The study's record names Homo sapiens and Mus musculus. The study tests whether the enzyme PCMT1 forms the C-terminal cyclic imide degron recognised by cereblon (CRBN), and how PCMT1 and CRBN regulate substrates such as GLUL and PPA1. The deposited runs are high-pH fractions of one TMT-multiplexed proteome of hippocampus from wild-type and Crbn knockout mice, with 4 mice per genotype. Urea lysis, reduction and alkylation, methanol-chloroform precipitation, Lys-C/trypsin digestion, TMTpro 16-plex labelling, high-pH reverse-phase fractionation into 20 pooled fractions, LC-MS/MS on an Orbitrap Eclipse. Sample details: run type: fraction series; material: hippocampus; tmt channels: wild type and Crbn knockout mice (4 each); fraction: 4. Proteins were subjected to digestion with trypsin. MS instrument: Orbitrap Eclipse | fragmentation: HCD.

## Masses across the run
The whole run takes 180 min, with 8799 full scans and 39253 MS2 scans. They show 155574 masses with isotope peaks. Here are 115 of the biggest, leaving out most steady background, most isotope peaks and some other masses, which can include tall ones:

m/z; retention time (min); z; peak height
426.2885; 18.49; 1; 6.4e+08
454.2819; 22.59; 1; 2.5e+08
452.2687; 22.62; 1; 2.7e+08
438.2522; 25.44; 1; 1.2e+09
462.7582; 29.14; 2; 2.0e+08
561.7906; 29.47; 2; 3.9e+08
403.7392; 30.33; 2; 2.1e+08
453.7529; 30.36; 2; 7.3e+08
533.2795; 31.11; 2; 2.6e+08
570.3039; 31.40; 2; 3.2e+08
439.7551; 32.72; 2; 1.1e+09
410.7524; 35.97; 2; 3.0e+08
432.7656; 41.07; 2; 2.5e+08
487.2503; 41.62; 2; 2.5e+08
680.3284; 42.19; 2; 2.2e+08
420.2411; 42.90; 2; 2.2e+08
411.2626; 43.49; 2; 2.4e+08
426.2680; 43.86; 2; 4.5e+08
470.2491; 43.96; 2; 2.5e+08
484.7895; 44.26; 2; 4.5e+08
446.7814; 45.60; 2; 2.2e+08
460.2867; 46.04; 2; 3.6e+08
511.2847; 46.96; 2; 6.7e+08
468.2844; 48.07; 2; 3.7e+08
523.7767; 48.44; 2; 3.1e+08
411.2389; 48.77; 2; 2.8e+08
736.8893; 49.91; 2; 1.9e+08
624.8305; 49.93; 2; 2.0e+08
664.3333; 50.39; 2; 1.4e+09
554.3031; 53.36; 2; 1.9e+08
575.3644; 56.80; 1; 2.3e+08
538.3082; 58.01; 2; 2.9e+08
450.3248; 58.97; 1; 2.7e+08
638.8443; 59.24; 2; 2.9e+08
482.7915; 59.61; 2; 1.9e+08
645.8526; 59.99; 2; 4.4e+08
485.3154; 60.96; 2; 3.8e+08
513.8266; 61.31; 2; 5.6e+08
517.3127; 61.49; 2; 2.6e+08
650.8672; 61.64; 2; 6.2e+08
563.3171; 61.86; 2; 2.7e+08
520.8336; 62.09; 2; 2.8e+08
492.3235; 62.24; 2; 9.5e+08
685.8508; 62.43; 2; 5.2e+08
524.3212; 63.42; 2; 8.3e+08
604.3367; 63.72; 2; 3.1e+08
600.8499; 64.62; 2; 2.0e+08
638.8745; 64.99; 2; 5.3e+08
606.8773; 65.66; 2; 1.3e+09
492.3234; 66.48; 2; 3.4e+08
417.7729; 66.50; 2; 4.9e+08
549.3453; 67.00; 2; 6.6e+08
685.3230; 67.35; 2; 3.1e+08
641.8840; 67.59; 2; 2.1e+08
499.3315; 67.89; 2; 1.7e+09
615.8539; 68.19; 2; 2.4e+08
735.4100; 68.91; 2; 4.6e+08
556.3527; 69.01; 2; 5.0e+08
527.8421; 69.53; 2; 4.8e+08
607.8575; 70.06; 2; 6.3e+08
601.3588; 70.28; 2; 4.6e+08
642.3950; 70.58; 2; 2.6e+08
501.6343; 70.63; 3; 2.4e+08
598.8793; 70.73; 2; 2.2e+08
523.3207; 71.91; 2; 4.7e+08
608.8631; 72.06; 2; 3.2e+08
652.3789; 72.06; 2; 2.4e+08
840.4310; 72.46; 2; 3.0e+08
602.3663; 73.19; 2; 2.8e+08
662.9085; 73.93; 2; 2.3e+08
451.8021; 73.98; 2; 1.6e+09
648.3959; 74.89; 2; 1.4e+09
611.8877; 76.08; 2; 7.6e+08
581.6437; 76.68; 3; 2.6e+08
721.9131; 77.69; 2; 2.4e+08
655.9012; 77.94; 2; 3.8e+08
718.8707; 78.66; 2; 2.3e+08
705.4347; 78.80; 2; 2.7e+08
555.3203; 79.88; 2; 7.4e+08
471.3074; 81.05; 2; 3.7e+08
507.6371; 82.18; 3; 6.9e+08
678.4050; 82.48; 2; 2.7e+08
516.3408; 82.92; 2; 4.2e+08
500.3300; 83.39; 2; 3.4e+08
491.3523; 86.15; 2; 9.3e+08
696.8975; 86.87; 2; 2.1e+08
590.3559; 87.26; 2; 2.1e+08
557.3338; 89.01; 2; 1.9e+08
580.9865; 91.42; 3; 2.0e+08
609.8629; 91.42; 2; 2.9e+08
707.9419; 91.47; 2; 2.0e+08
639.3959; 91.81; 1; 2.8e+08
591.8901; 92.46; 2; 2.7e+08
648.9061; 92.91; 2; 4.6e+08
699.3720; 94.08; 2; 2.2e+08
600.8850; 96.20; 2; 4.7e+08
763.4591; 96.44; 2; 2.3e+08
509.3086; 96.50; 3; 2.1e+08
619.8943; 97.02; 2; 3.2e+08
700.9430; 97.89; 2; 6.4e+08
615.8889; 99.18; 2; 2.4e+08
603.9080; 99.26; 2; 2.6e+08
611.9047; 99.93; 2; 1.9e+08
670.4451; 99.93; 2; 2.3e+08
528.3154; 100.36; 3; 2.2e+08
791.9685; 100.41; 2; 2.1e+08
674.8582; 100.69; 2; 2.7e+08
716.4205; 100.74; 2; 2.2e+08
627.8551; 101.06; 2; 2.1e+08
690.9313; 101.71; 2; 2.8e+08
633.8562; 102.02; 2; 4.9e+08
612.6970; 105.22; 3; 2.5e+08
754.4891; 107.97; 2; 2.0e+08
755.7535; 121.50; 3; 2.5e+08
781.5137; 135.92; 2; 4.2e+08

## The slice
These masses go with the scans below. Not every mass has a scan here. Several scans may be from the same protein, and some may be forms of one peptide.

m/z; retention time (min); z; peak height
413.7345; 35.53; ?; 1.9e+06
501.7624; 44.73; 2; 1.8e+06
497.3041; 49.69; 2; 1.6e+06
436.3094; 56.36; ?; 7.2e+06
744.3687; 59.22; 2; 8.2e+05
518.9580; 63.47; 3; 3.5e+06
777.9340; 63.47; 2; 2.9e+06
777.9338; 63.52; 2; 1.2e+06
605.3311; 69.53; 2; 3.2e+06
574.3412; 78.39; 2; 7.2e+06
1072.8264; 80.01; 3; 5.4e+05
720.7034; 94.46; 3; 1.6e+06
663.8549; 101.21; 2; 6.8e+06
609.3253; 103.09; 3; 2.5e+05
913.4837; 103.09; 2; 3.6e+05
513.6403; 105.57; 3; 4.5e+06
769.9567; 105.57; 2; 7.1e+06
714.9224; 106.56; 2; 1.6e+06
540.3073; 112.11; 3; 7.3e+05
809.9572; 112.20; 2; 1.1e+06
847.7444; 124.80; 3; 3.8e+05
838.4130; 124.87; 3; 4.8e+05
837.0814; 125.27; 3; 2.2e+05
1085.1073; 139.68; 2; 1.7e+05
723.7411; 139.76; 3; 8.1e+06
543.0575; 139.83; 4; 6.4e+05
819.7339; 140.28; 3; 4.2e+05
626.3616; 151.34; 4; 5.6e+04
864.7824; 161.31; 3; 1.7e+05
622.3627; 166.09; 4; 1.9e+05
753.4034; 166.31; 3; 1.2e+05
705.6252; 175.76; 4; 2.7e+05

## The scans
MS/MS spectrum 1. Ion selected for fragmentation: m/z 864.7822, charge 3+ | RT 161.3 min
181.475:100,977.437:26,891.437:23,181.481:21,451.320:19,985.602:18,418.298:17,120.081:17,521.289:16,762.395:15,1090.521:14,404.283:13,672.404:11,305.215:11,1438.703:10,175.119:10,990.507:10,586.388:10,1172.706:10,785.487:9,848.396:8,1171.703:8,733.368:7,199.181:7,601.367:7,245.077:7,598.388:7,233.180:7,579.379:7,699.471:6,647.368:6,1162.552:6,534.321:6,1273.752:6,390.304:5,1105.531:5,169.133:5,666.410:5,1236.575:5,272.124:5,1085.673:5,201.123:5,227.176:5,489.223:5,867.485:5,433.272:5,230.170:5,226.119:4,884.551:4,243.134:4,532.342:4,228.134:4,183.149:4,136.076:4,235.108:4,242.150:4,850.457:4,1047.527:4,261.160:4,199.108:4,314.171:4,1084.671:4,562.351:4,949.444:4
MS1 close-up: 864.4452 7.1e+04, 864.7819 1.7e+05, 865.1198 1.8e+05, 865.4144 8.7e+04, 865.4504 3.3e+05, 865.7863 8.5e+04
Candidate: [TMTpro]-SEPDDELLFDFLNSSQK[TMTpro]
Reliability: 0.99
From: Golgin subfamily A member 5 (Golga5, Q9QYE6)
Explained peaks:
120.081,imm F
305.215,whole tag
451.320,y1
521.289,b2
562.351,y2-17
579.379,y2
666.410,y3
733.368,b4
848.396,b5
850.457,y5-17
867.485,y5
949.444,a6
977.437,b6
1090.521,b7

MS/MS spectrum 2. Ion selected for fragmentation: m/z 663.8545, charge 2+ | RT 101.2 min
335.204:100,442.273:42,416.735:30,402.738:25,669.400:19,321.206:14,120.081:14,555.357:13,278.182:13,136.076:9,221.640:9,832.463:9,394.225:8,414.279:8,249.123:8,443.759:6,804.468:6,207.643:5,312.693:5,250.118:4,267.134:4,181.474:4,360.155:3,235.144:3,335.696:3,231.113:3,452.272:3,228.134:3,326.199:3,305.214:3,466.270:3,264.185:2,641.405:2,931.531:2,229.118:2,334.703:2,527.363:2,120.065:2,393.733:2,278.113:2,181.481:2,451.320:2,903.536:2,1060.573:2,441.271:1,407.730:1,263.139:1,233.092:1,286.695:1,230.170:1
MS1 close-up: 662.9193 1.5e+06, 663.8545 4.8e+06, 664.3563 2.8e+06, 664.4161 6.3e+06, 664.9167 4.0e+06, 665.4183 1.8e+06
Candidate: [TMTpro]-HLNYVEFT
Reliability: 0.99
From: Electrogenic aspartate/glutamate antiporter SLC25A12, mitochondrial (Slc25a12, Q8BH59)
Explained peaks:
120.065,y1
120.081,imm F
136.076,imm Y
228.134,internal LN
229.118,internal VE
235.144,internal YV-28
249.123,y2-18
250.118,internal NY-28
263.139,internal YV
267.134,y2
278.113,internal NY
305.214,whole tag
407.730,b4-18^2
414.279,a1
416.735,b4^2
442.273,b1
466.270,b5^2
527.363,a2
555.357,b2
641.405,a3
669.400,b3
804.468,a4
832.463,b4
903.536,a5
931.531,b5
1060.573,b6

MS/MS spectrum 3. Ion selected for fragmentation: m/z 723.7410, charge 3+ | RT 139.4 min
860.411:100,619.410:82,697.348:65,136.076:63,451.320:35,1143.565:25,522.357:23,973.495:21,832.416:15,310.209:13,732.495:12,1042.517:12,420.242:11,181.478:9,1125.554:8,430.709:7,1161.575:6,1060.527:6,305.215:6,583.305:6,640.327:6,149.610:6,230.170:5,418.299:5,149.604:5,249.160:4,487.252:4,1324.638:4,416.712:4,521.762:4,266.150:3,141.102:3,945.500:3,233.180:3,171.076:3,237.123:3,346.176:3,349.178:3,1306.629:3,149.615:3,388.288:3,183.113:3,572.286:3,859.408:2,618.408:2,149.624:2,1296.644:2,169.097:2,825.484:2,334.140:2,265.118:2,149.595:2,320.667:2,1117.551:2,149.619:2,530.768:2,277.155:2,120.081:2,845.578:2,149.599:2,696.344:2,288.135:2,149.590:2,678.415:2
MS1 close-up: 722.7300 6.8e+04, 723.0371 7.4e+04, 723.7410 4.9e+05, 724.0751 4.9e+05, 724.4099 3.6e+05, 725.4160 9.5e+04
Candidate: [TMTpro]-DYGGYLSTYILPAK[TMTpro]
Reliability: 0.99
From: A-type potassium channel modulatory protein DPP6 (Dpp6, Q9Z218)
Explained peaks:
136.076,imm Y
141.102,internal PA-28
169.097,internal PA
237.123,internal TY-28
249.160,internal YL-28
265.118,internal TY
277.155,internal YL
305.215,whole tag
310.209,y3^2
420.242,b1
451.320,y1
522.357,y2
583.305,b2
619.410,y3
640.327,b3
697.348,b4
732.495,y4
832.416,a5
845.578,y5
860.411,b5
945.500,a6
973.495,b6
1042.517,b7-18
1060.527,b7
1143.565,b8-18
1161.575,b8
1296.644,a9
1306.629,b9-18
1324.638,b9

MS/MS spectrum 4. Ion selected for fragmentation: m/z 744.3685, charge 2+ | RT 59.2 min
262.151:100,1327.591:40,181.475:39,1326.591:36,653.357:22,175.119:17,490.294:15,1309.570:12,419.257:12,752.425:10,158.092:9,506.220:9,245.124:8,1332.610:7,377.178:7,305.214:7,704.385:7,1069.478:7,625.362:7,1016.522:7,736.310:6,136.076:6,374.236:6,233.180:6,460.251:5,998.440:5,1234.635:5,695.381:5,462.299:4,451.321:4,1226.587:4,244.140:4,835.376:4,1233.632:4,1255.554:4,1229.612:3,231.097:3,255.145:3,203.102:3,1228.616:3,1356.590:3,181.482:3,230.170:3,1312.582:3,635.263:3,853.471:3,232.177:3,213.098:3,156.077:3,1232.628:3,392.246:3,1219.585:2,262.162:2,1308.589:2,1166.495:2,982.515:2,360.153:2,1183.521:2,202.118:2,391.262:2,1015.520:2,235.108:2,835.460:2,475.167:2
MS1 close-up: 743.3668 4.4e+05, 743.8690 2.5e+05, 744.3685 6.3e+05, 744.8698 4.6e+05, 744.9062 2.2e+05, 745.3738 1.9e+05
Candidate: [TMTpro]-NAYVTEEDSR
Reliability: 0.99
From: Serine hydrolase BPHL (Bphl, Q8R164)
Explained peaks:
136.076,imm Y
158.092,y1-17
175.119,y1
203.102,internal TE-28
231.097,internal TE
235.108,internal AY
244.140,y2-18
245.124,y2-17
262.151,y2
305.214,whole tag
360.153,y3-17
377.178,y3
391.262,a1
419.257,b1
462.299,a2
475.167,internal TEED
490.294,b2
506.220,y4
625.362,a3
635.263,y5
653.357,b3
736.310,y6
752.425,b4
835.376,y7
835.460,b5-18
853.471,b5
982.515,b6
998.440,y8
1069.478,y9
1226.587,b8

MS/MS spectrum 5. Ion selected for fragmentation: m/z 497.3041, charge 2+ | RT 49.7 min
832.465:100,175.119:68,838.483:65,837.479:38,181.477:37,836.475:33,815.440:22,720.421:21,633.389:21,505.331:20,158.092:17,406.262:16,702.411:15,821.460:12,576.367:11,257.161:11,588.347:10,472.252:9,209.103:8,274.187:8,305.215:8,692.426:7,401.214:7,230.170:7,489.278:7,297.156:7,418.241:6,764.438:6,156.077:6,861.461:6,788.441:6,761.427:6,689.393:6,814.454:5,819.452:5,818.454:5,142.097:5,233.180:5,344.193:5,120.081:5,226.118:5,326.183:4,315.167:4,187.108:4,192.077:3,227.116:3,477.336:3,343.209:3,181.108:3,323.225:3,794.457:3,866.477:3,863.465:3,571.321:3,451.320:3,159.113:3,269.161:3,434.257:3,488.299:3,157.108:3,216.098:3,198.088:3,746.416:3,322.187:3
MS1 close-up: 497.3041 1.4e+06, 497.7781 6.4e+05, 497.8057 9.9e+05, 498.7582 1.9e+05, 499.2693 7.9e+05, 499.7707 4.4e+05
Candidate: [TMTpro]-TVAGSVR
Reliability: 0.99
From: Enhancer of mRNA-decapping protein 4 (EDC4, Q6P2E9, Homo sapiens) (or a close relative)
Explained peaks:
157.108,y1-18
158.092,y1-17
175.119,y1
198.088,internal AGS-18
216.098,internal AGS
257.161,y2-17
274.187,y2
305.215,whole tag
315.167,internal VAGS
343.209,y3-18
344.193,y3-17
401.214,y4-17
406.262,b1
418.241,y4
472.252,y5-17
477.336,a2
488.299,p-18^2
489.278,y5
505.331,b2
571.321,y6-17
576.367,b3
588.347,y6
633.389,b4
692.426,a5
702.411,b5-18
720.421,b5

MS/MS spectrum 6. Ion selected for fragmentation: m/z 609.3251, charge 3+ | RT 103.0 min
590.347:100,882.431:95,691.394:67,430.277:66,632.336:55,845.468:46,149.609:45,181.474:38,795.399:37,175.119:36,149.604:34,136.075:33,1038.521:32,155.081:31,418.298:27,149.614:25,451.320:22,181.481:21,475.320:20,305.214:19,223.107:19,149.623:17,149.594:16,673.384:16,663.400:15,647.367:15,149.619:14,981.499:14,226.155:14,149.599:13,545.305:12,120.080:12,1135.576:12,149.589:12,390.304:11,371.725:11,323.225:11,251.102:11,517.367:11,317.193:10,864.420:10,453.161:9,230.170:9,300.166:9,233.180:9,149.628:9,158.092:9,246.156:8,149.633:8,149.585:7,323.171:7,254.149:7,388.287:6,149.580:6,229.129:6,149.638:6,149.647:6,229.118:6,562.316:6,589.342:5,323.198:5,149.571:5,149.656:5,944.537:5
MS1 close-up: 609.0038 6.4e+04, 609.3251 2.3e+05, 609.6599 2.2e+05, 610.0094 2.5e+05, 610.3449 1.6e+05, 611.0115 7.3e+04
Candidate: [TMTpro]-LGDTPGVSYSDIAAR
Reliability: 0.99
From: Vacuolar protein sorting-associated protein 16 homolog (Vps16, Q920Q4)
Explained peaks:
136.075,imm Y
155.081,internal PG
158.092,y1-17
175.119,y1
223.107,internal SY-28
229.118,internal DI
229.129,y2-17
246.156,y2
251.102,internal SY
254.149,internal PGV
300.166,y3-17
305.214,whole tag
317.193,y3
390.304,a1
418.298,b1
430.277,y4
453.161,internal SYSD
475.320,b2
545.305,y5
590.347,b3
632.336,y6
663.400,a4
673.384,b4-18
691.394,b4
795.399,y7
845.468,b6
864.420,y8-18
882.431,y8
944.537,b7
981.499,y9
1038.521,y10
1135.576,y11

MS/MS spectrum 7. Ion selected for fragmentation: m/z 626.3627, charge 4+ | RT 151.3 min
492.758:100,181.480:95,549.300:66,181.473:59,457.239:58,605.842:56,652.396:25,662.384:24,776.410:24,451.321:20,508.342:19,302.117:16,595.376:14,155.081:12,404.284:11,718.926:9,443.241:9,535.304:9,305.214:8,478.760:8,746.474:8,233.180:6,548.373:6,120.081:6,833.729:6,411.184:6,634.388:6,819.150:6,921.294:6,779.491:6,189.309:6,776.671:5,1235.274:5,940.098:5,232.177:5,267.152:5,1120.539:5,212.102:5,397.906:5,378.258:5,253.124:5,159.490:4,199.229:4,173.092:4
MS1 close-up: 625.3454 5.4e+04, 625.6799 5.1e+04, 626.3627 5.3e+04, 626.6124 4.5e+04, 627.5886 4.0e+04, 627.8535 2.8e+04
Candidate: [TMTpro]-VGEGEHAILLLPGM[Oxidation]LGSGK[TMTpro]
Reliability: 0.98
From: Serine hydrolase BPHL (Bphl, Q8R164)
Explained peaks:
155.081,internal PG
302.117,internal PGM[Oxidation]
305.214,whole tag
404.284,b1
451.321,y1
457.239,b6^2
492.758,b7^2
508.342,y2
549.300,b8^2
595.376,y3
605.842,b9^2
634.388,y4-18
652.396,y4
662.384,b10^2
718.926,b11^2
776.410,b5

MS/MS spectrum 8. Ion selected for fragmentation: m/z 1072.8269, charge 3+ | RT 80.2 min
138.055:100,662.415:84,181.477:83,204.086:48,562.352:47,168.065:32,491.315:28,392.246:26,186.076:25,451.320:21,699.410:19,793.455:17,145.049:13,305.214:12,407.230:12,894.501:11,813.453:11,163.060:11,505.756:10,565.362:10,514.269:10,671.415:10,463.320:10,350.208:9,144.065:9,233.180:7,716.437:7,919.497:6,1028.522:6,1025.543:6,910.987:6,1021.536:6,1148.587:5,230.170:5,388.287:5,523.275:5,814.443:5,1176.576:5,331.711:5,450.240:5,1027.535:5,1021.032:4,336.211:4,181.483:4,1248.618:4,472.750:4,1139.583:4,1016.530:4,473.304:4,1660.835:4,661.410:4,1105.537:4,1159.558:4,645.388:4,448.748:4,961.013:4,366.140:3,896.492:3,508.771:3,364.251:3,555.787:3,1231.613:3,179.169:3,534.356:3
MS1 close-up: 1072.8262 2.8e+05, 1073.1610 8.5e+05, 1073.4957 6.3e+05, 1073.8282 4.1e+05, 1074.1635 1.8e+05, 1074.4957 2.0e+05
Candidate: [TMTpro]-SVAHN[Glycan:HexNAc2Hex6]MTMPNK[TMTpro]
Reliability: 0.90
From: Gamma-aminobutyric acid receptor subunit alpha-1 (Gabra1, P62812) (or a close relative)
Explained peaks:
138.055,HexNAc fragment oxonium
144.065,HexNAc fragment oxonium
168.065,HexNAc-2H2O oxonium
186.076,HexNAc-H2O oxonium
204.086,HexNAc oxonium
305.214,whole tag
331.711,y3^2
350.208,b4^2
364.251,a1
366.140,HexHexNAc oxonium
392.246,b1
407.230,b5^2
451.320,y1
463.320,a2
472.750,b6^2
473.304,b2-18
491.315,b2
514.269,b7-18^2
523.275,b7^2
534.356,a3
562.352,b3
565.362,y2
645.388,y3-17
662.415,y3
671.415,a4
699.410,b4
793.455,y4
813.453,b5
894.501,y5
919.497,Y0^2
1021.032,Y1^2
1021.536,Y1^2 isotope
1025.543,y6
1027.535,b7-18
1028.522,b7-17
1139.583,y7
1148.587,a8
1159.558,b8-17
1176.576,b8

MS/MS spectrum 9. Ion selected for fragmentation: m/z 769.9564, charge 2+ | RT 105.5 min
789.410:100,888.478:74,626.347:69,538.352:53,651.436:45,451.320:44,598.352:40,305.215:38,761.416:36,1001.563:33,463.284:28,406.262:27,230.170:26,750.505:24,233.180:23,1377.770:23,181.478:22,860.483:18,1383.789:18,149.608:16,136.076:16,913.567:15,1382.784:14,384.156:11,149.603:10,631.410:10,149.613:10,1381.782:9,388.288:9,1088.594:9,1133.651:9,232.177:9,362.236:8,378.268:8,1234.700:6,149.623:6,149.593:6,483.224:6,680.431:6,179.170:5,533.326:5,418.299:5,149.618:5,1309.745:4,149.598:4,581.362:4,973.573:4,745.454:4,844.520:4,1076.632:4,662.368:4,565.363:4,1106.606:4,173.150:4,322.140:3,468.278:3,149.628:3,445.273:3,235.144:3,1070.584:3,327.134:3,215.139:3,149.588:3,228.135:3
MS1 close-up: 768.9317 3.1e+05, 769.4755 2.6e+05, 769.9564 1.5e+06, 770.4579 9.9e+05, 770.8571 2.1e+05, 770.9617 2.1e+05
Candidate: [TMTpro]-TGYYVLSK[TMTpro]
Reliability: 0.99
From: A-type potassium channel modulatory protein DPP6 (Dpp6, Q9Z218)
Explained peaks:
136.076,imm Y
305.215,whole tag
327.134,internal YY
378.268,a1
384.156,internal GYY
406.262,b1
445.273,b2-18
451.320,y1
463.284,b2
483.224,internal GYYV
538.352,y2
598.352,a3
626.347,b3
651.436,y3
750.505,y4
761.416,a4
789.410,b4
860.483,a5
888.478,b5
913.567,y5
973.573,a6
1001.563,b6
1070.584,b7-18
1076.632,y6
1088.594,b7
1133.651,y7

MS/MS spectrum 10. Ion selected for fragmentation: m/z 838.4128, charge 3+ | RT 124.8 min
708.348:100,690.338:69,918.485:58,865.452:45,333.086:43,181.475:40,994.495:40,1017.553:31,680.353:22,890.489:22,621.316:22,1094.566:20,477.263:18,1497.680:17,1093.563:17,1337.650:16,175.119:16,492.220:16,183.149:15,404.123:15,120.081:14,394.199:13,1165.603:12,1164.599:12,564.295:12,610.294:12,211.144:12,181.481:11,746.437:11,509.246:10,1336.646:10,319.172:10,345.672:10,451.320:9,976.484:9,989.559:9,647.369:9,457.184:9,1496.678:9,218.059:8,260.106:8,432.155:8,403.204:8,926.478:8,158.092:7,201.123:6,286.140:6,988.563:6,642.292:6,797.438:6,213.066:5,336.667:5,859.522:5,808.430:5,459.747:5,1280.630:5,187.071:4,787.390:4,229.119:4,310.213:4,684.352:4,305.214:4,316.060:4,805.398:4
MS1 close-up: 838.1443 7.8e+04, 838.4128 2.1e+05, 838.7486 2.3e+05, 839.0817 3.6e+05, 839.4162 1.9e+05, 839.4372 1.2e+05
Candidate: [TMTpro]-GDSGSPLVC[Carbamidomethyl]GDAVEGVVTW[Trp->Kynurenin]GSR
Reliability: 0.90
From: Complement factor D (Cfd, P03953)
Explained peaks:
158.092,y1-17
175.119,y1
183.149,internal PL-28
187.071,internal DA
201.123,internal VT
211.144,internal PL
218.059,internal C[Carbamidomethyl]G
229.119,internal VE
260.106,internal VC[Carbamidomethyl]
286.140,internal DAV
305.214,whole tag
310.213,internal PLV
319.172,y3
333.086,internal C[Carbamidomethyl]GD
404.123,internal C[Carbamidomethyl]GDA
432.155,internal VC[Carbamidomethyl]GD
477.263,b2
492.220,y4-17
509.246,y4
564.295,b3
610.294,y5
621.316,b4
642.292,internal PLVC[Carbamidomethyl]GD
680.353,a5
690.338,b5-18
708.348,b5
787.390,b6-18
805.398,b6
808.430,y7
865.452,y8
890.489,a7
918.485,b7
976.484,y9-18
989.559,a8
994.495,y9
1017.553,b8
1093.563,y10
1094.566,y10 isotope
1164.599,y11
1165.603,y11 isotope
1336.646,y13
1337.650,y13 isotope
1496.678,y14

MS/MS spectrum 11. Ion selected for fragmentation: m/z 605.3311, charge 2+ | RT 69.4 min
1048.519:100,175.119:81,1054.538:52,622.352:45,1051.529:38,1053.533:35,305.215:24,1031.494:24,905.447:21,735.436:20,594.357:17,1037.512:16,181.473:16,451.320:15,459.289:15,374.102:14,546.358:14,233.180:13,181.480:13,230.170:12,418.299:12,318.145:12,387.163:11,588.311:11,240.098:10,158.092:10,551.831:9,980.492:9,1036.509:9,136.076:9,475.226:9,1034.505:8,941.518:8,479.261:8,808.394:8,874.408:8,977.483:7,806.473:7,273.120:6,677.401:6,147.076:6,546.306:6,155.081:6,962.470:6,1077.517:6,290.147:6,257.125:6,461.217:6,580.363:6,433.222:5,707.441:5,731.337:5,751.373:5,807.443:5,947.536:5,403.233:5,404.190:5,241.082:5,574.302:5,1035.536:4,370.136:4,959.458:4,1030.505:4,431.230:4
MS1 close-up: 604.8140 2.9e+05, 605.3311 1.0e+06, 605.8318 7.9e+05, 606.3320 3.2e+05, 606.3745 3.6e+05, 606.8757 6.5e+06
Candidate: [TMTpro]-PGYLANDR
Reliability: 0.99
From: Radixin (Rdx, P26043)
Explained peaks:
136.076,imm Y
158.092,y1-17
175.119,y1
273.120,y2-17
290.147,y2
305.215,whole tag
387.163,y3-17
404.190,y3
459.289,b2
475.226,y4
588.311,y5
594.357,a3
622.352,b3
707.441,a4
735.436,b4
751.373,y6
806.473,b5
808.394,y7
1035.536,b7

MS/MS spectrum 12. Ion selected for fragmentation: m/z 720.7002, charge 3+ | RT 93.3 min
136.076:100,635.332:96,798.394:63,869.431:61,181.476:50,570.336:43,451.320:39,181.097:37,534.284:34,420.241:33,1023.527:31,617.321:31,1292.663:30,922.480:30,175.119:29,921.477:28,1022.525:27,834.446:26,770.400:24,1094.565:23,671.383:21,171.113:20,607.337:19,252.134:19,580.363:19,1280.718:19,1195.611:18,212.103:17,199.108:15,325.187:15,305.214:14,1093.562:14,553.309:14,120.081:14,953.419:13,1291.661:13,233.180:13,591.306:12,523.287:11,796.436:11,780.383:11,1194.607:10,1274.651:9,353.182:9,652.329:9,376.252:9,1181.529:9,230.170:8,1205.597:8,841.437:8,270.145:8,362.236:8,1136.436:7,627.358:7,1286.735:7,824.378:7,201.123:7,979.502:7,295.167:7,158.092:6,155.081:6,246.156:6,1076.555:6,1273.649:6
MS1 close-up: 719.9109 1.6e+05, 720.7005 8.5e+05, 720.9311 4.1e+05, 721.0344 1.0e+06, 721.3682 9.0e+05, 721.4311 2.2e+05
Candidate: [TMTpro]-N[Deamidated]NTYAPTATSYTPNLAR
Reliability: 0.95
Runners-up: [TMTpro]-NN[Deamidated]TYAPTATSYTPNLAR (0.05)
The peaks do not settle the modification site.
From: Gamma-aminobutyric acid receptor subunit alpha-1 (Gabra1, P62812)
Explained peaks (best match):
136.076,imm Y
158.092,y1-17
171.113,internal PT-28
175.119,y1
181.097,internal PT-18
199.108,internal PT
212.103,internal PN
246.156,y2
252.134,internal APT-18
270.145,internal APT
305.214,whole tag
325.187,internal PNL
420.241,b1
534.284,b2
553.309,y5-17
570.336,y5
607.337,a3
617.321,b3-18
635.332,b3
671.383,y6
770.400,a4
780.383,b4-18
798.394,b4
834.446,y7
841.437,a5
869.431,b5
921.477,y8
922.480,y8 isotope
1022.525,y9
1023.527,y9 isotope
1093.562,y10
1194.607,y11
1273.649,y12-18
1291.661,y12

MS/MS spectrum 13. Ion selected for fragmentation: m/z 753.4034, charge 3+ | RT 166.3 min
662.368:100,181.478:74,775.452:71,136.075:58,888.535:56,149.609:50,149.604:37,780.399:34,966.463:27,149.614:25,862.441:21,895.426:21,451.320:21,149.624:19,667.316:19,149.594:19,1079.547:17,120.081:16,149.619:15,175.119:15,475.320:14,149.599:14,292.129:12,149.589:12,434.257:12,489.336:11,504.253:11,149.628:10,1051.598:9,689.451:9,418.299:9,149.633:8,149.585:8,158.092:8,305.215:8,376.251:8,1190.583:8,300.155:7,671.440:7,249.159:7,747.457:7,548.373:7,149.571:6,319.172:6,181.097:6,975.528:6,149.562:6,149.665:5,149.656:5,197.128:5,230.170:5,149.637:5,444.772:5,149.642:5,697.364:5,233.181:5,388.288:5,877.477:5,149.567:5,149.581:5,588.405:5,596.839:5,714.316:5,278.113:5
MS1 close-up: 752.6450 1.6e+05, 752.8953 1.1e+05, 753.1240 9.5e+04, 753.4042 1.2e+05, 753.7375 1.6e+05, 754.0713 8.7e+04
Candidate: [TMTpro]-EIDILYQLADLYNASGR
Reliability: 0.99
From: Electrogenic aspartate/glutamate antiporter SLC25A12, mitochondrial (Slc25a12, Q8BH59)
Explained peaks:
136.075,imm Y
158.092,y1-17
175.119,y1
278.113,internal YN
292.129,internal YQ
300.155,internal LAD
305.215,whole tag
319.172,y3
434.257,b1
504.253,y5
662.368,b3
667.316,y6
747.457,a4
775.452,b4
780.399,y7
888.535,b5
895.426,y8
966.463,y9
1051.598,b6
1079.547,y10
1190.583,y11-17

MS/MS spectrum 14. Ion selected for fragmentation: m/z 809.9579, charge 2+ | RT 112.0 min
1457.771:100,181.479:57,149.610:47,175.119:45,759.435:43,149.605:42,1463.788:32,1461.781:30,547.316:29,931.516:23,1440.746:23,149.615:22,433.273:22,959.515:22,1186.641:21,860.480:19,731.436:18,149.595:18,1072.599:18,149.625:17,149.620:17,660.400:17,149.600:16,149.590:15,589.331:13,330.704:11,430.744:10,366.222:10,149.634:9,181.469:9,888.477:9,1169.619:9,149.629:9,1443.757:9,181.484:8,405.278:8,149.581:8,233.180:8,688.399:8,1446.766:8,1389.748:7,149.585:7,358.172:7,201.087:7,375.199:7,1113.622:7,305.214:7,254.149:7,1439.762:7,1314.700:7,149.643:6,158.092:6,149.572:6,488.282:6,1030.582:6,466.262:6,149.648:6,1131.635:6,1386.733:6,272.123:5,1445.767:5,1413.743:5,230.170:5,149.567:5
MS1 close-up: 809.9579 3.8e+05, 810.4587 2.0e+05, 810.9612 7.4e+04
Candidate: [TMTpro]-QNLAEAVTLAER
Reliability: 0.99
From: Golgin subfamily A member 5 (Golga5, Q9QYE6)
Explained peaks:
158.092,y1-17
175.119,y1
272.123,internal AEA
305.214,whole tag
358.172,y3-17
375.199,y3
405.278,a1
433.273,b1
488.282,y4
547.316,b2
589.331,y5
660.400,b3
688.399,y6
731.436,b4
759.435,y7
860.480,b5
888.477,y8
931.516,b6
959.515,y9
1030.582,b7
1072.599,y10
1113.622,b8-18
1131.635,b8
1169.619,y11-17
1186.641,y11

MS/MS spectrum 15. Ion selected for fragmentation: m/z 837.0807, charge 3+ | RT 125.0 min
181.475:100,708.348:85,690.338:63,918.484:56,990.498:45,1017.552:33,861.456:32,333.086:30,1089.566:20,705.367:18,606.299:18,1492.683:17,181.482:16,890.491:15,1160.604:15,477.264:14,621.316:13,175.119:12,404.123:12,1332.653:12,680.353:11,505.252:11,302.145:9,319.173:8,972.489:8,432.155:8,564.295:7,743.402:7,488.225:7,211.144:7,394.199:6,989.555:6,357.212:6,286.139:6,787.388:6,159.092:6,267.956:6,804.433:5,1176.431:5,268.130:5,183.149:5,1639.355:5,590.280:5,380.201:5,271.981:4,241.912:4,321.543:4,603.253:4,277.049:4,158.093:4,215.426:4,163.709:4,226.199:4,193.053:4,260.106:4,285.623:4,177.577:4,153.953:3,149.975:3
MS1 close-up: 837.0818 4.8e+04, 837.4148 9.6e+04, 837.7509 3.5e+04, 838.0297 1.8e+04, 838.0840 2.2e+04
Compared with scan 10, the neutral mass is about 4.00 Da lighter. The peaks in common include scan 10's b2, b3, b4, b5, b7, b8, y1 and y3. Moved by the same mass: that scan's y4 to 505.252, y5 to 606.299, y7 to 804.433, y8 to 861.456, y9 to 990.498.
Candidate: [TMTpro]-GDSGSPLVC[Carbamidomethyl]GDAVEGVVTWGSR
Reliability: 0.99
From: Complement factor D (Cfd, P03953)
Explained peaks:
158.093,y1-17
159.092,imm W
175.119,y1
183.149,internal PL-28
211.144,internal PL
260.106,internal VC[Carbamidomethyl]
286.139,internal DAV
302.145,y3-17
319.173,y3
333.086,internal C[Carbamidomethyl]GD
357.212,internal GVVT
404.123,internal C[Carbamidomethyl]GDA
432.155,internal VC[Carbamidomethyl]GD
477.264,b2
488.225,y4-17
505.252,y4
564.295,b3
606.299,y5
621.316,b4
680.353,a5
690.338,b5-18
705.367,y6
708.348,b5
787.388,b6-18
804.433,y7
861.456,y8
890.491,a7
918.484,b7
972.489,y9-18
989.555,a8
990.498,y9
1017.552,b8
1089.566,y10
1160.604,y11
1332.653,y13
1492.683,y14

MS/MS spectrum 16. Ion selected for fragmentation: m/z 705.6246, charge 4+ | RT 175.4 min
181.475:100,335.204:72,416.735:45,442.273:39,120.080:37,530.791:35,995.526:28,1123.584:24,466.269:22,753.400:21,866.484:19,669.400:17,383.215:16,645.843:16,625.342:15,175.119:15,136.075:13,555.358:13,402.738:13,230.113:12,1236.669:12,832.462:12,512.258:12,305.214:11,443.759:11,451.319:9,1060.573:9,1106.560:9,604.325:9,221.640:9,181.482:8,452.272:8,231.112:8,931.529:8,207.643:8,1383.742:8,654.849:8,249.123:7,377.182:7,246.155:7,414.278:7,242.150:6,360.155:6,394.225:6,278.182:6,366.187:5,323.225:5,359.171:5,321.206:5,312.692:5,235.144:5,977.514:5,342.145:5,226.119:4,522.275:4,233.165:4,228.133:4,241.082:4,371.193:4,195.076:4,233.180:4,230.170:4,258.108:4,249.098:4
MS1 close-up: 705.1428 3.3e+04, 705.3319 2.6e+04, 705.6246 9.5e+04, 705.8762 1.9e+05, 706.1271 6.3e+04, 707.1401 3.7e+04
Against scan 2, the neutral mass is about 1492.77 Da heavier. Recurring here: that scan's b1, b2, b3, b4, b4^2, b5, b5^2 and b6.
Candidate: [TMTpro]-HLNYVEFTQFLQELQLEHAR
Reliability: 0.99
From: Electrogenic aspartate/glutamate antiporter SLC25A12, mitochondrial (Slc25a12, Q8BH59)
Explained peaks:
120.080,imm F
136.075,imm Y
175.119,y1
221.640,b1^2
228.133,internal LN
230.113,internal TQ
231.112,internal FT-18
242.150,internal LQ
246.155,y2
249.123,internal FT
258.108,internal QE
278.182,b2^2
305.214,whole tag
335.204,b3^2
366.187,y3-17
371.193,internal LQE
377.182,internal NYV
383.215,y3
414.278,a1
416.735,b4^2
442.273,b1
466.269,b5^2
512.258,y4
522.275,b6-17^2
530.791,b6^2
555.358,b2
604.325,b7^2
625.342,y5
645.843,b8-18^2
654.849,b8^2
669.400,b3
753.400,y6
832.462,b4
866.484,y7
931.529,b5
995.526,y8
1060.573,b6
1106.560,y9-17
1123.584,y9
1236.669,y10
1383.742,y11

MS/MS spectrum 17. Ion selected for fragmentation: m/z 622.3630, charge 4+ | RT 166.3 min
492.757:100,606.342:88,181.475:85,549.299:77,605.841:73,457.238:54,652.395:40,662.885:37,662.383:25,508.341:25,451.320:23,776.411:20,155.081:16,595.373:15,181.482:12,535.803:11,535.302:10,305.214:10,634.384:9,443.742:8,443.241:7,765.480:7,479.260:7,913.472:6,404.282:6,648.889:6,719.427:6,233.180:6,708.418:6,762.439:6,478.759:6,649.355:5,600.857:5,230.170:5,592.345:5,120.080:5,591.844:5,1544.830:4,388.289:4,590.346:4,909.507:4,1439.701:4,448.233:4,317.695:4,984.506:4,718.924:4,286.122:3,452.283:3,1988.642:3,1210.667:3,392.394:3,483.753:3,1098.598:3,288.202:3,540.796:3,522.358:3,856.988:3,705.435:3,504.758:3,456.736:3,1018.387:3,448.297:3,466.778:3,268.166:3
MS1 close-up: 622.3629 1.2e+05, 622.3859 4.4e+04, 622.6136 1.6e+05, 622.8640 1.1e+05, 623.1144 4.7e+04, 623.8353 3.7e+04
Against scan 7, this peptide measures about 16.00 Da lighter. Shared peaks include scan 7's b8^2, b9^2, b10^2, b11^2, y1, y2, y3 and y4.
Candidate: [TMTpro]-VGEGEHAILLLPGMLGSGK[TMTpro]
Reliability: 0.99
From: Serine hydrolase BPHL (Bphl, Q8R164)
Explained peaks:
155.081,internal PG
268.166,internal LPG
286.122,internal PGM
305.214,whole tag
317.695,y4-18^2
404.282,b1
448.233,b6-18^2
451.320,y1
457.238,b6^2
483.753,b7-18^2
492.757,b7^2
508.341,y2
549.299,b8^2
590.346,b3
595.373,y3
605.841,b9^2
606.342,b9^2 isotope
634.384,y4-18
652.395,y4
662.383,b10^2
662.885,b10^2 isotope
718.924,b11^2
719.427,b11^2 isotope
765.480,y5
776.411,b5
913.472,b6
984.506,b7
1210.667,b9

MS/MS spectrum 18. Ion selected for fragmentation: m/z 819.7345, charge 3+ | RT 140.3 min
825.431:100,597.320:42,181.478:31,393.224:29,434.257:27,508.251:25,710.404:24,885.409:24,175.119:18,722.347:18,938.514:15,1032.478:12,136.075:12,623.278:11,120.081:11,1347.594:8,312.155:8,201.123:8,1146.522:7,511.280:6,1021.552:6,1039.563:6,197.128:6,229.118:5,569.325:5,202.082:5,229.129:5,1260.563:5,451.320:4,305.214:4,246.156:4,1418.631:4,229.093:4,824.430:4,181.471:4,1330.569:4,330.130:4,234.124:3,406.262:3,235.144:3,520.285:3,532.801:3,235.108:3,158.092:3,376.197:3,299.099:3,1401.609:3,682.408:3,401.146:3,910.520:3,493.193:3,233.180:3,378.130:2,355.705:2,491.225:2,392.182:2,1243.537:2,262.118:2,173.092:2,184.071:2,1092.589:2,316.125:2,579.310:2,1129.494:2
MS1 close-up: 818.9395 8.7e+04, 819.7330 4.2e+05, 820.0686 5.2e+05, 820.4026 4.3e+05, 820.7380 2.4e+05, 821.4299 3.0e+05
Candidate: [TMTpro]-EYLDLTASNNFYVDDFAR
Reliability: 0.99
From: UDP-glucose:glycoprotein glucosyltransferase 1 (Uggt1, Q6P5E4)
Explained peaks:
120.081,imm F
136.075,imm Y
158.092,y1-17
173.092,internal TA
175.119,y1
184.071,internal SN-18
201.123,internal LD-28
202.082,internal SN
229.093,internal NN
229.118,internal LD
229.129,y2-17
234.124,internal NF-28
246.156,y2
262.118,internal NF
305.214,whole tag
316.125,internal SNN
330.130,internal VDD
376.197,y3-17
378.130,internal DDF
392.182,internal YLD
393.224,y3
406.262,a1
434.257,b1
491.225,y4-17
493.193,internal YVDD
508.251,y4
569.325,a2
579.310,b2-18
597.320,b2
623.278,y5
682.408,a3
710.404,b3
722.347,y6
825.431,b4
885.409,y7
910.520,a5
938.514,b5
1021.552,b6-18
1032.478,y8
1039.563,b6
1092.589,b7-18
1129.494,y9-17
1146.522,y9
1243.537,y10-17
1260.563,y10
1330.569,y11-17
1347.594,y11
1401.609,y12-17
1418.631,y12

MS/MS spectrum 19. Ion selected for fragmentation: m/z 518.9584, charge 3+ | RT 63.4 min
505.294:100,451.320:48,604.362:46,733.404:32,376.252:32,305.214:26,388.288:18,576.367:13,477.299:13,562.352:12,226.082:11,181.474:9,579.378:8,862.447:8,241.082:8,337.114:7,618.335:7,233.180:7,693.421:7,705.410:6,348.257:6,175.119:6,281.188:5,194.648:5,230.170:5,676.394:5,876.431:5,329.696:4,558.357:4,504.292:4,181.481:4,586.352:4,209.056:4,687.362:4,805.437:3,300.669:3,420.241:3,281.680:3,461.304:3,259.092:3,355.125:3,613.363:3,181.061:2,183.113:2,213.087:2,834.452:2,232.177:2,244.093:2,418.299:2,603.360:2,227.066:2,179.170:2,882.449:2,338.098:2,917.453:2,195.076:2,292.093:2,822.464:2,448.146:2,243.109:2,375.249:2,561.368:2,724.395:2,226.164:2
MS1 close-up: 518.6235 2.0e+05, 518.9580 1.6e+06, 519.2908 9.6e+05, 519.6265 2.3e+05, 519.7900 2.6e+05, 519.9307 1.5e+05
Candidate: [TMTpro]-AEVEENQK[TMTpro]
Reliability: 0.99
From: UDP-glucose:glycoprotein glucosyltransferase 1 (Uggt1, Q6P5E4)
Explained peaks:
226.082,internal EN-18
226.164,y1^2
241.082,internal EE-18
243.109,internal NQ
244.093,internal EN
259.092,internal EE
281.680,y2-17^2
305.214,whole tag
348.257,a1
376.252,b1
451.320,y1
477.299,a2
505.294,b2
561.368,y2-18
562.352,y2-17
576.367,a3
579.378,y2
586.352,b3-18
604.362,b3
676.394,y3-17
693.421,y3
705.410,a4
733.404,b4
805.437,y4-17
822.464,y4
834.452,a5
862.447,b5

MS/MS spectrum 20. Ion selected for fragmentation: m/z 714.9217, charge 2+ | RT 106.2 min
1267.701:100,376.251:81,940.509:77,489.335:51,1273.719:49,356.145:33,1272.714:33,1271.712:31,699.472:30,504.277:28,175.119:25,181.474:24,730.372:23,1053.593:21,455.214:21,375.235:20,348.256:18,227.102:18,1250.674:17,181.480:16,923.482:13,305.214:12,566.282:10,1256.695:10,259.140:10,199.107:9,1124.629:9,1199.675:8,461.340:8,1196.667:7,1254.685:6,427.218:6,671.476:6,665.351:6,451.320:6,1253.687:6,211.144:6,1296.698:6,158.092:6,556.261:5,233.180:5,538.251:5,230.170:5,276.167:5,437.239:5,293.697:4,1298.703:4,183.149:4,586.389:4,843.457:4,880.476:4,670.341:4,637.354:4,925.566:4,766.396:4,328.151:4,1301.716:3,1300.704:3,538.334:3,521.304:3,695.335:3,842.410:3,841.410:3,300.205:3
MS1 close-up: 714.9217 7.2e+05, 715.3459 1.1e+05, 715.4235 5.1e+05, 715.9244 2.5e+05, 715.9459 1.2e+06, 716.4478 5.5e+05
Candidate: [TMTpro]-AIPLPEEVTR
Reliability: 0.99
From: Elongation factor-like GTPase 1 (Efl1, Q8C0D5)
Explained peaks:
158.092,y1-17
175.119,y1
183.149,internal IP-28
199.107,internal PE-28
211.144,internal IP
227.102,internal PE
259.140,y2-17
276.167,y2
305.214,whole tag
348.256,a1
356.145,internal PEE
375.235,y3
376.251,b1
437.239,internal PLPE
455.214,internal PEEV
461.340,a2
489.335,b2
504.277,y4
556.261,internal PEEVT
566.282,internal PLPEE
586.389,b3
665.351,internal PLPEEV
671.476,a4
699.472,b4
730.372,y6
843.457,y7
923.482,y8-17
925.566,b6
940.509,y8
1053.593,y9

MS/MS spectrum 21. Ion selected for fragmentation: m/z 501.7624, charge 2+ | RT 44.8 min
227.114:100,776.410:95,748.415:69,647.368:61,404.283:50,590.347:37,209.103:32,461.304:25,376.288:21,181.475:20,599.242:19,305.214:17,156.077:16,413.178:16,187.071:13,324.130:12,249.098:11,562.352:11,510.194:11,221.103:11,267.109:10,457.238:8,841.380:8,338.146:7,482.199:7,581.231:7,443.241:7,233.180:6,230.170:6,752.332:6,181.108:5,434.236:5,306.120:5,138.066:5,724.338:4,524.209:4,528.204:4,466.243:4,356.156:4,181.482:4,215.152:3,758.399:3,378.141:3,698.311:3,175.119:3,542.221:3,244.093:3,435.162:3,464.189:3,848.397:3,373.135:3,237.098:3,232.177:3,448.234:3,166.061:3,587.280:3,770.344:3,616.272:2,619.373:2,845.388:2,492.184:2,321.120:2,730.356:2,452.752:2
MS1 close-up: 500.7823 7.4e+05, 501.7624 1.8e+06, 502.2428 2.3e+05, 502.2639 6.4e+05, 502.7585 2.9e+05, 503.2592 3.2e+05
Compared with scan 17, this peptide measures about 1483.91 Da lighter. The peaks in common include scan 17's b1, b3, b5 and b6^2.
Candidate: [TMTpro]-VGEGEHA
Reliability: 0.99
From: Serine hydrolase BPHL (Bphl, Q8R164)
Explained peaks:
187.071,internal GE
209.103,y2-18
227.114,y2
244.093,internal GEG
249.098,internal EH-18
267.109,internal EH
305.214,whole tag
306.120,internal GEH-18
324.130,internal GEH
338.146,y3-18
356.156,y3
373.135,internal GEGE
376.288,a1
404.283,b1
413.178,y4
448.234,b6-18^2
457.238,b6^2
461.304,b2
524.209,y5-18
542.221,y5
562.352,a3
581.231,y6-18
590.347,b3
599.242,y6
619.373,a4
647.368,b4
748.415,a5
758.399,b5-18
776.410,b5

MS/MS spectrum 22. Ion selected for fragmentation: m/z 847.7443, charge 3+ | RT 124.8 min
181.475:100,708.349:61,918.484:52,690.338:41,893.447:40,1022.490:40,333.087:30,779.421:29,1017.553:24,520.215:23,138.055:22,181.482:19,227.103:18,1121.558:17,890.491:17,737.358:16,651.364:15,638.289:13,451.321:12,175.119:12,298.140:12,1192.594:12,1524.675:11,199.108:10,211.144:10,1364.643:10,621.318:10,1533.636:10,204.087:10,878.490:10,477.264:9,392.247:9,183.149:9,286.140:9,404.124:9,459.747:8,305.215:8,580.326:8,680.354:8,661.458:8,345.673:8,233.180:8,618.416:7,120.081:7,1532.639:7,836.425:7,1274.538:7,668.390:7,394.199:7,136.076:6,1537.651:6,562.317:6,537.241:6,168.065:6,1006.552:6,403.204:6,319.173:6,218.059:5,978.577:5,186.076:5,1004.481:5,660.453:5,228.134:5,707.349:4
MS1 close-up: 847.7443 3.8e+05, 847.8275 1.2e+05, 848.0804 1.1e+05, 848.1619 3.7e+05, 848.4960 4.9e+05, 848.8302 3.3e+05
Against scan 15, this peptide measures about 31.99 Da heavier. The peaks in common include that scan's b2, b4, b5, b7, b8, y1 and y3. Shifted by that mass: scan 15's y4 to 537.241, y5 to 638.289, y6 to 737.358, y7 to 836.425, y8 to 893.447.
Candidate: [TMTpro]-GDSGSPLVC[Carbamidomethyl]GDAVEGVVTW[Dioxidation]GSR
Reliability: 0.90
From: Complement factor D (Cfd, P03953)
Explained peaks:
175.119,y1
183.149,internal PL-28
211.144,internal PL
218.059,internal C[Carbamidomethyl]G
286.140,internal DAV
305.215,whole tag
319.173,y3
333.087,internal C[Carbamidomethyl]GD
404.124,internal C[Carbamidomethyl]GDA
477.264,b2
520.215,y4-17
537.241,y4
621.318,b4
638.289,y5
680.354,a5
690.338,b5-18
708.349,b5
737.358,y6
836.425,y7
890.491,a7
893.447,y8
918.484,b7
1004.481,y9-18
1017.553,b8
1022.490,y9
1121.558,y10
1192.594,y11
1364.643,y13
1524.675,y14

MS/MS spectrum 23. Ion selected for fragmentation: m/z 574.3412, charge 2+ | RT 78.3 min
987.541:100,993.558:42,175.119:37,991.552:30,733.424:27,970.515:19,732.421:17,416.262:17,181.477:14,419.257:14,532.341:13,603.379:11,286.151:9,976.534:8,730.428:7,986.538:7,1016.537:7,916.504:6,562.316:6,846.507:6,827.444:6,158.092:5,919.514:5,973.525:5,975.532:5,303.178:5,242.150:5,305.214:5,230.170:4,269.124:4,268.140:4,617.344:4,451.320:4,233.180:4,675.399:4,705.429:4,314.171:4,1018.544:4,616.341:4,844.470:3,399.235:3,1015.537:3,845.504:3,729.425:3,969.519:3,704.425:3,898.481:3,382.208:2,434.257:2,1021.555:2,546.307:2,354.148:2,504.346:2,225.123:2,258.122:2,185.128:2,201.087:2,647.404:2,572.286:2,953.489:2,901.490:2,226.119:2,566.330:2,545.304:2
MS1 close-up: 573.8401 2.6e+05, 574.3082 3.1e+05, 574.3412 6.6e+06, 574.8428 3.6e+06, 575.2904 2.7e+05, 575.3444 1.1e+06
Candidate: [TMTpro]-NLAELQR
Reliability: 0.99
From: Electrogenic aspartate/glutamate antiporter SLC25A12, mitochondrial (Slc25a12, Q8BH59)
Explained peaks:
158.092,y1-17
175.119,y1
286.151,y2-17
303.178,y2
305.214,whole tag
314.171,internal LAE
399.235,y3-17
416.262,y3
419.257,b1
504.346,a2
532.341,b2
545.304,y4
603.379,b3
616.341,y5
704.425,a4
729.425,y6
732.421,b4
845.504,b5

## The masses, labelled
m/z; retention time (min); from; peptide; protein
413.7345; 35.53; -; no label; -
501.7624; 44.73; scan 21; [TMTpro]-VGEGEHA; Bphl
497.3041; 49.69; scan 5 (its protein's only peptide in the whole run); [TMTpro]-TVAGSVR; EDC4 (or a close relative) (rests on one peptide)
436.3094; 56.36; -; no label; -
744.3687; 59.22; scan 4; [TMTpro]-NAYVTEEDSR; Bphl
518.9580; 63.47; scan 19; [TMTpro]-AEVEENQK[TMTpro]; Uggt1
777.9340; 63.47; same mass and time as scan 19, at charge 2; [TMTpro]-AEVEENQK[TMTpro]; Uggt1
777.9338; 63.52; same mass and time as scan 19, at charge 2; [TMTpro]-AEVEENQK[TMTpro]; Uggt1
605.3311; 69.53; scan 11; [TMTpro]-PGYLANDR; Rdx
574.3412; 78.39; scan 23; [TMTpro]-NLAELQR; Slc25a12
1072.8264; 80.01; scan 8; [TMTpro]-SVAHN[Glycan:HexNAc2Hex6]MTMPNK[TMTpro]; Gabra1 (or a close relative)
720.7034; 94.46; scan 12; [TMTpro]-N[Deamidated]NTYAPTATSYTPNLAR (site uncertain); Gabra1
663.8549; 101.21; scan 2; [TMTpro]-HLNYVEFT; Slc25a12
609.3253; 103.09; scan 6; [TMTpro]-LGDTPGVSYSDIAAR; Vps16
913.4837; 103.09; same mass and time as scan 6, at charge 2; [TMTpro]-LGDTPGVSYSDIAAR; Vps16
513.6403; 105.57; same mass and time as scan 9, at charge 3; [TMTpro]-TGYYVLSK[TMTpro]; Dpp6
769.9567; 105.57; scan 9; [TMTpro]-TGYYVLSK[TMTpro]; Dpp6
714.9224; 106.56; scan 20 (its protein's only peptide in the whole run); [TMTpro]-AIPLPEEVTR; Efl1 (rests on one peptide)
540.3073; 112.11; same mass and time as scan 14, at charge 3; [TMTpro]-QNLAEAVTLAER; Golga5
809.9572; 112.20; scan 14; [TMTpro]-QNLAEAVTLAER; Golga5
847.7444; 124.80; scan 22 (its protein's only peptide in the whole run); [TMTpro]-GDSGSPLVC[Carbamidomethyl]GDAVEGVVTW[Dioxidation]GSR; Cfd (rests on one peptide)
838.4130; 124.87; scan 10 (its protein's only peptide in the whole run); [TMTpro]-GDSGSPLVC[Carbamidomethyl]GDAVEGVVTW[Trp->Kynurenin]GSR; Cfd (rests on one peptide)
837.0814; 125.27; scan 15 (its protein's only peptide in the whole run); [TMTpro]-GDSGSPLVC[Carbamidomethyl]GDAVEGVVTWGSR; Cfd (rests on one peptide)
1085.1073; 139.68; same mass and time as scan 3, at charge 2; [TMTpro]-DYGGYLSTYILPAK[TMTpro]; Dpp6
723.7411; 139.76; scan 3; [TMTpro]-DYGGYLSTYILPAK[TMTpro]; Dpp6
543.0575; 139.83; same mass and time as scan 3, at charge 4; [TMTpro]-DYGGYLSTYILPAK[TMTpro]; Dpp6
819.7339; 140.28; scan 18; [TMTpro]-EYLDLTASNNFYVDDFAR; Uggt1
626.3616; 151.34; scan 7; [TMTpro]-VGEGEHAILLLPGM[Oxidation]LGSGK[TMTpro]; Bphl
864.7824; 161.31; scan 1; [TMTpro]-SEPDDELLFDFLNSSQK[TMTpro]; Golga5
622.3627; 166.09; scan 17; [TMTpro]-VGEGEHAILLLPGMLGSGK[TMTpro]; Bphl
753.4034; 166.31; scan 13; [TMTpro]-EIDILYQLADLYNASGR; Slc25a12
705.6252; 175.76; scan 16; [TMTpro]-HLNYVEFTQFLQELQLEHAR; Slc25a12

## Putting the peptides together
- Scans 1 and 14: 2 peptides of Golgin subfamily A member 5 (Golga5, Q9QYE6). These scans cover residues 116-132 and 385-396 of its 729 residues.
- Scans 2, 13, 16 and 23: 4 peptides of Electrogenic aspartate/glutamate antiporter SLC25A12, mitochondrial (Slc25a12, Q8BH59). These scans cover residues 144-163, 267-283 and 303-309 of its 677 residues.
- Scans 3 and 9: 2 peptides of A-type potassium channel modulatory protein DPP6 (Dpp6, Q9Z218). These scans cover residues 155-162 and 651-664 of its 804 residues.
- Scans 4, 7, 17 and 21: 3 peptides of Serine hydrolase BPHL (Bphl, Q8R164). These scans cover residues 56-74 and 165-174 of its 291 residues.
- Scans 8 and 12: 2 peptides of Gamma-aminobutyric acid receptor subunit alpha-1 (Gabra1, P62812). These scans cover residues 133-143 and 364-380 of its 455 residues. 1 of the peptides could also come from a close relative.
- Scans 18 and 19: 2 peptides of UDP-glucose:glycoprotein glucosyltransferase 1 (Uggt1, Q6P5E4). These scans cover residues 371-378 and 705-722 of its 1551 residues.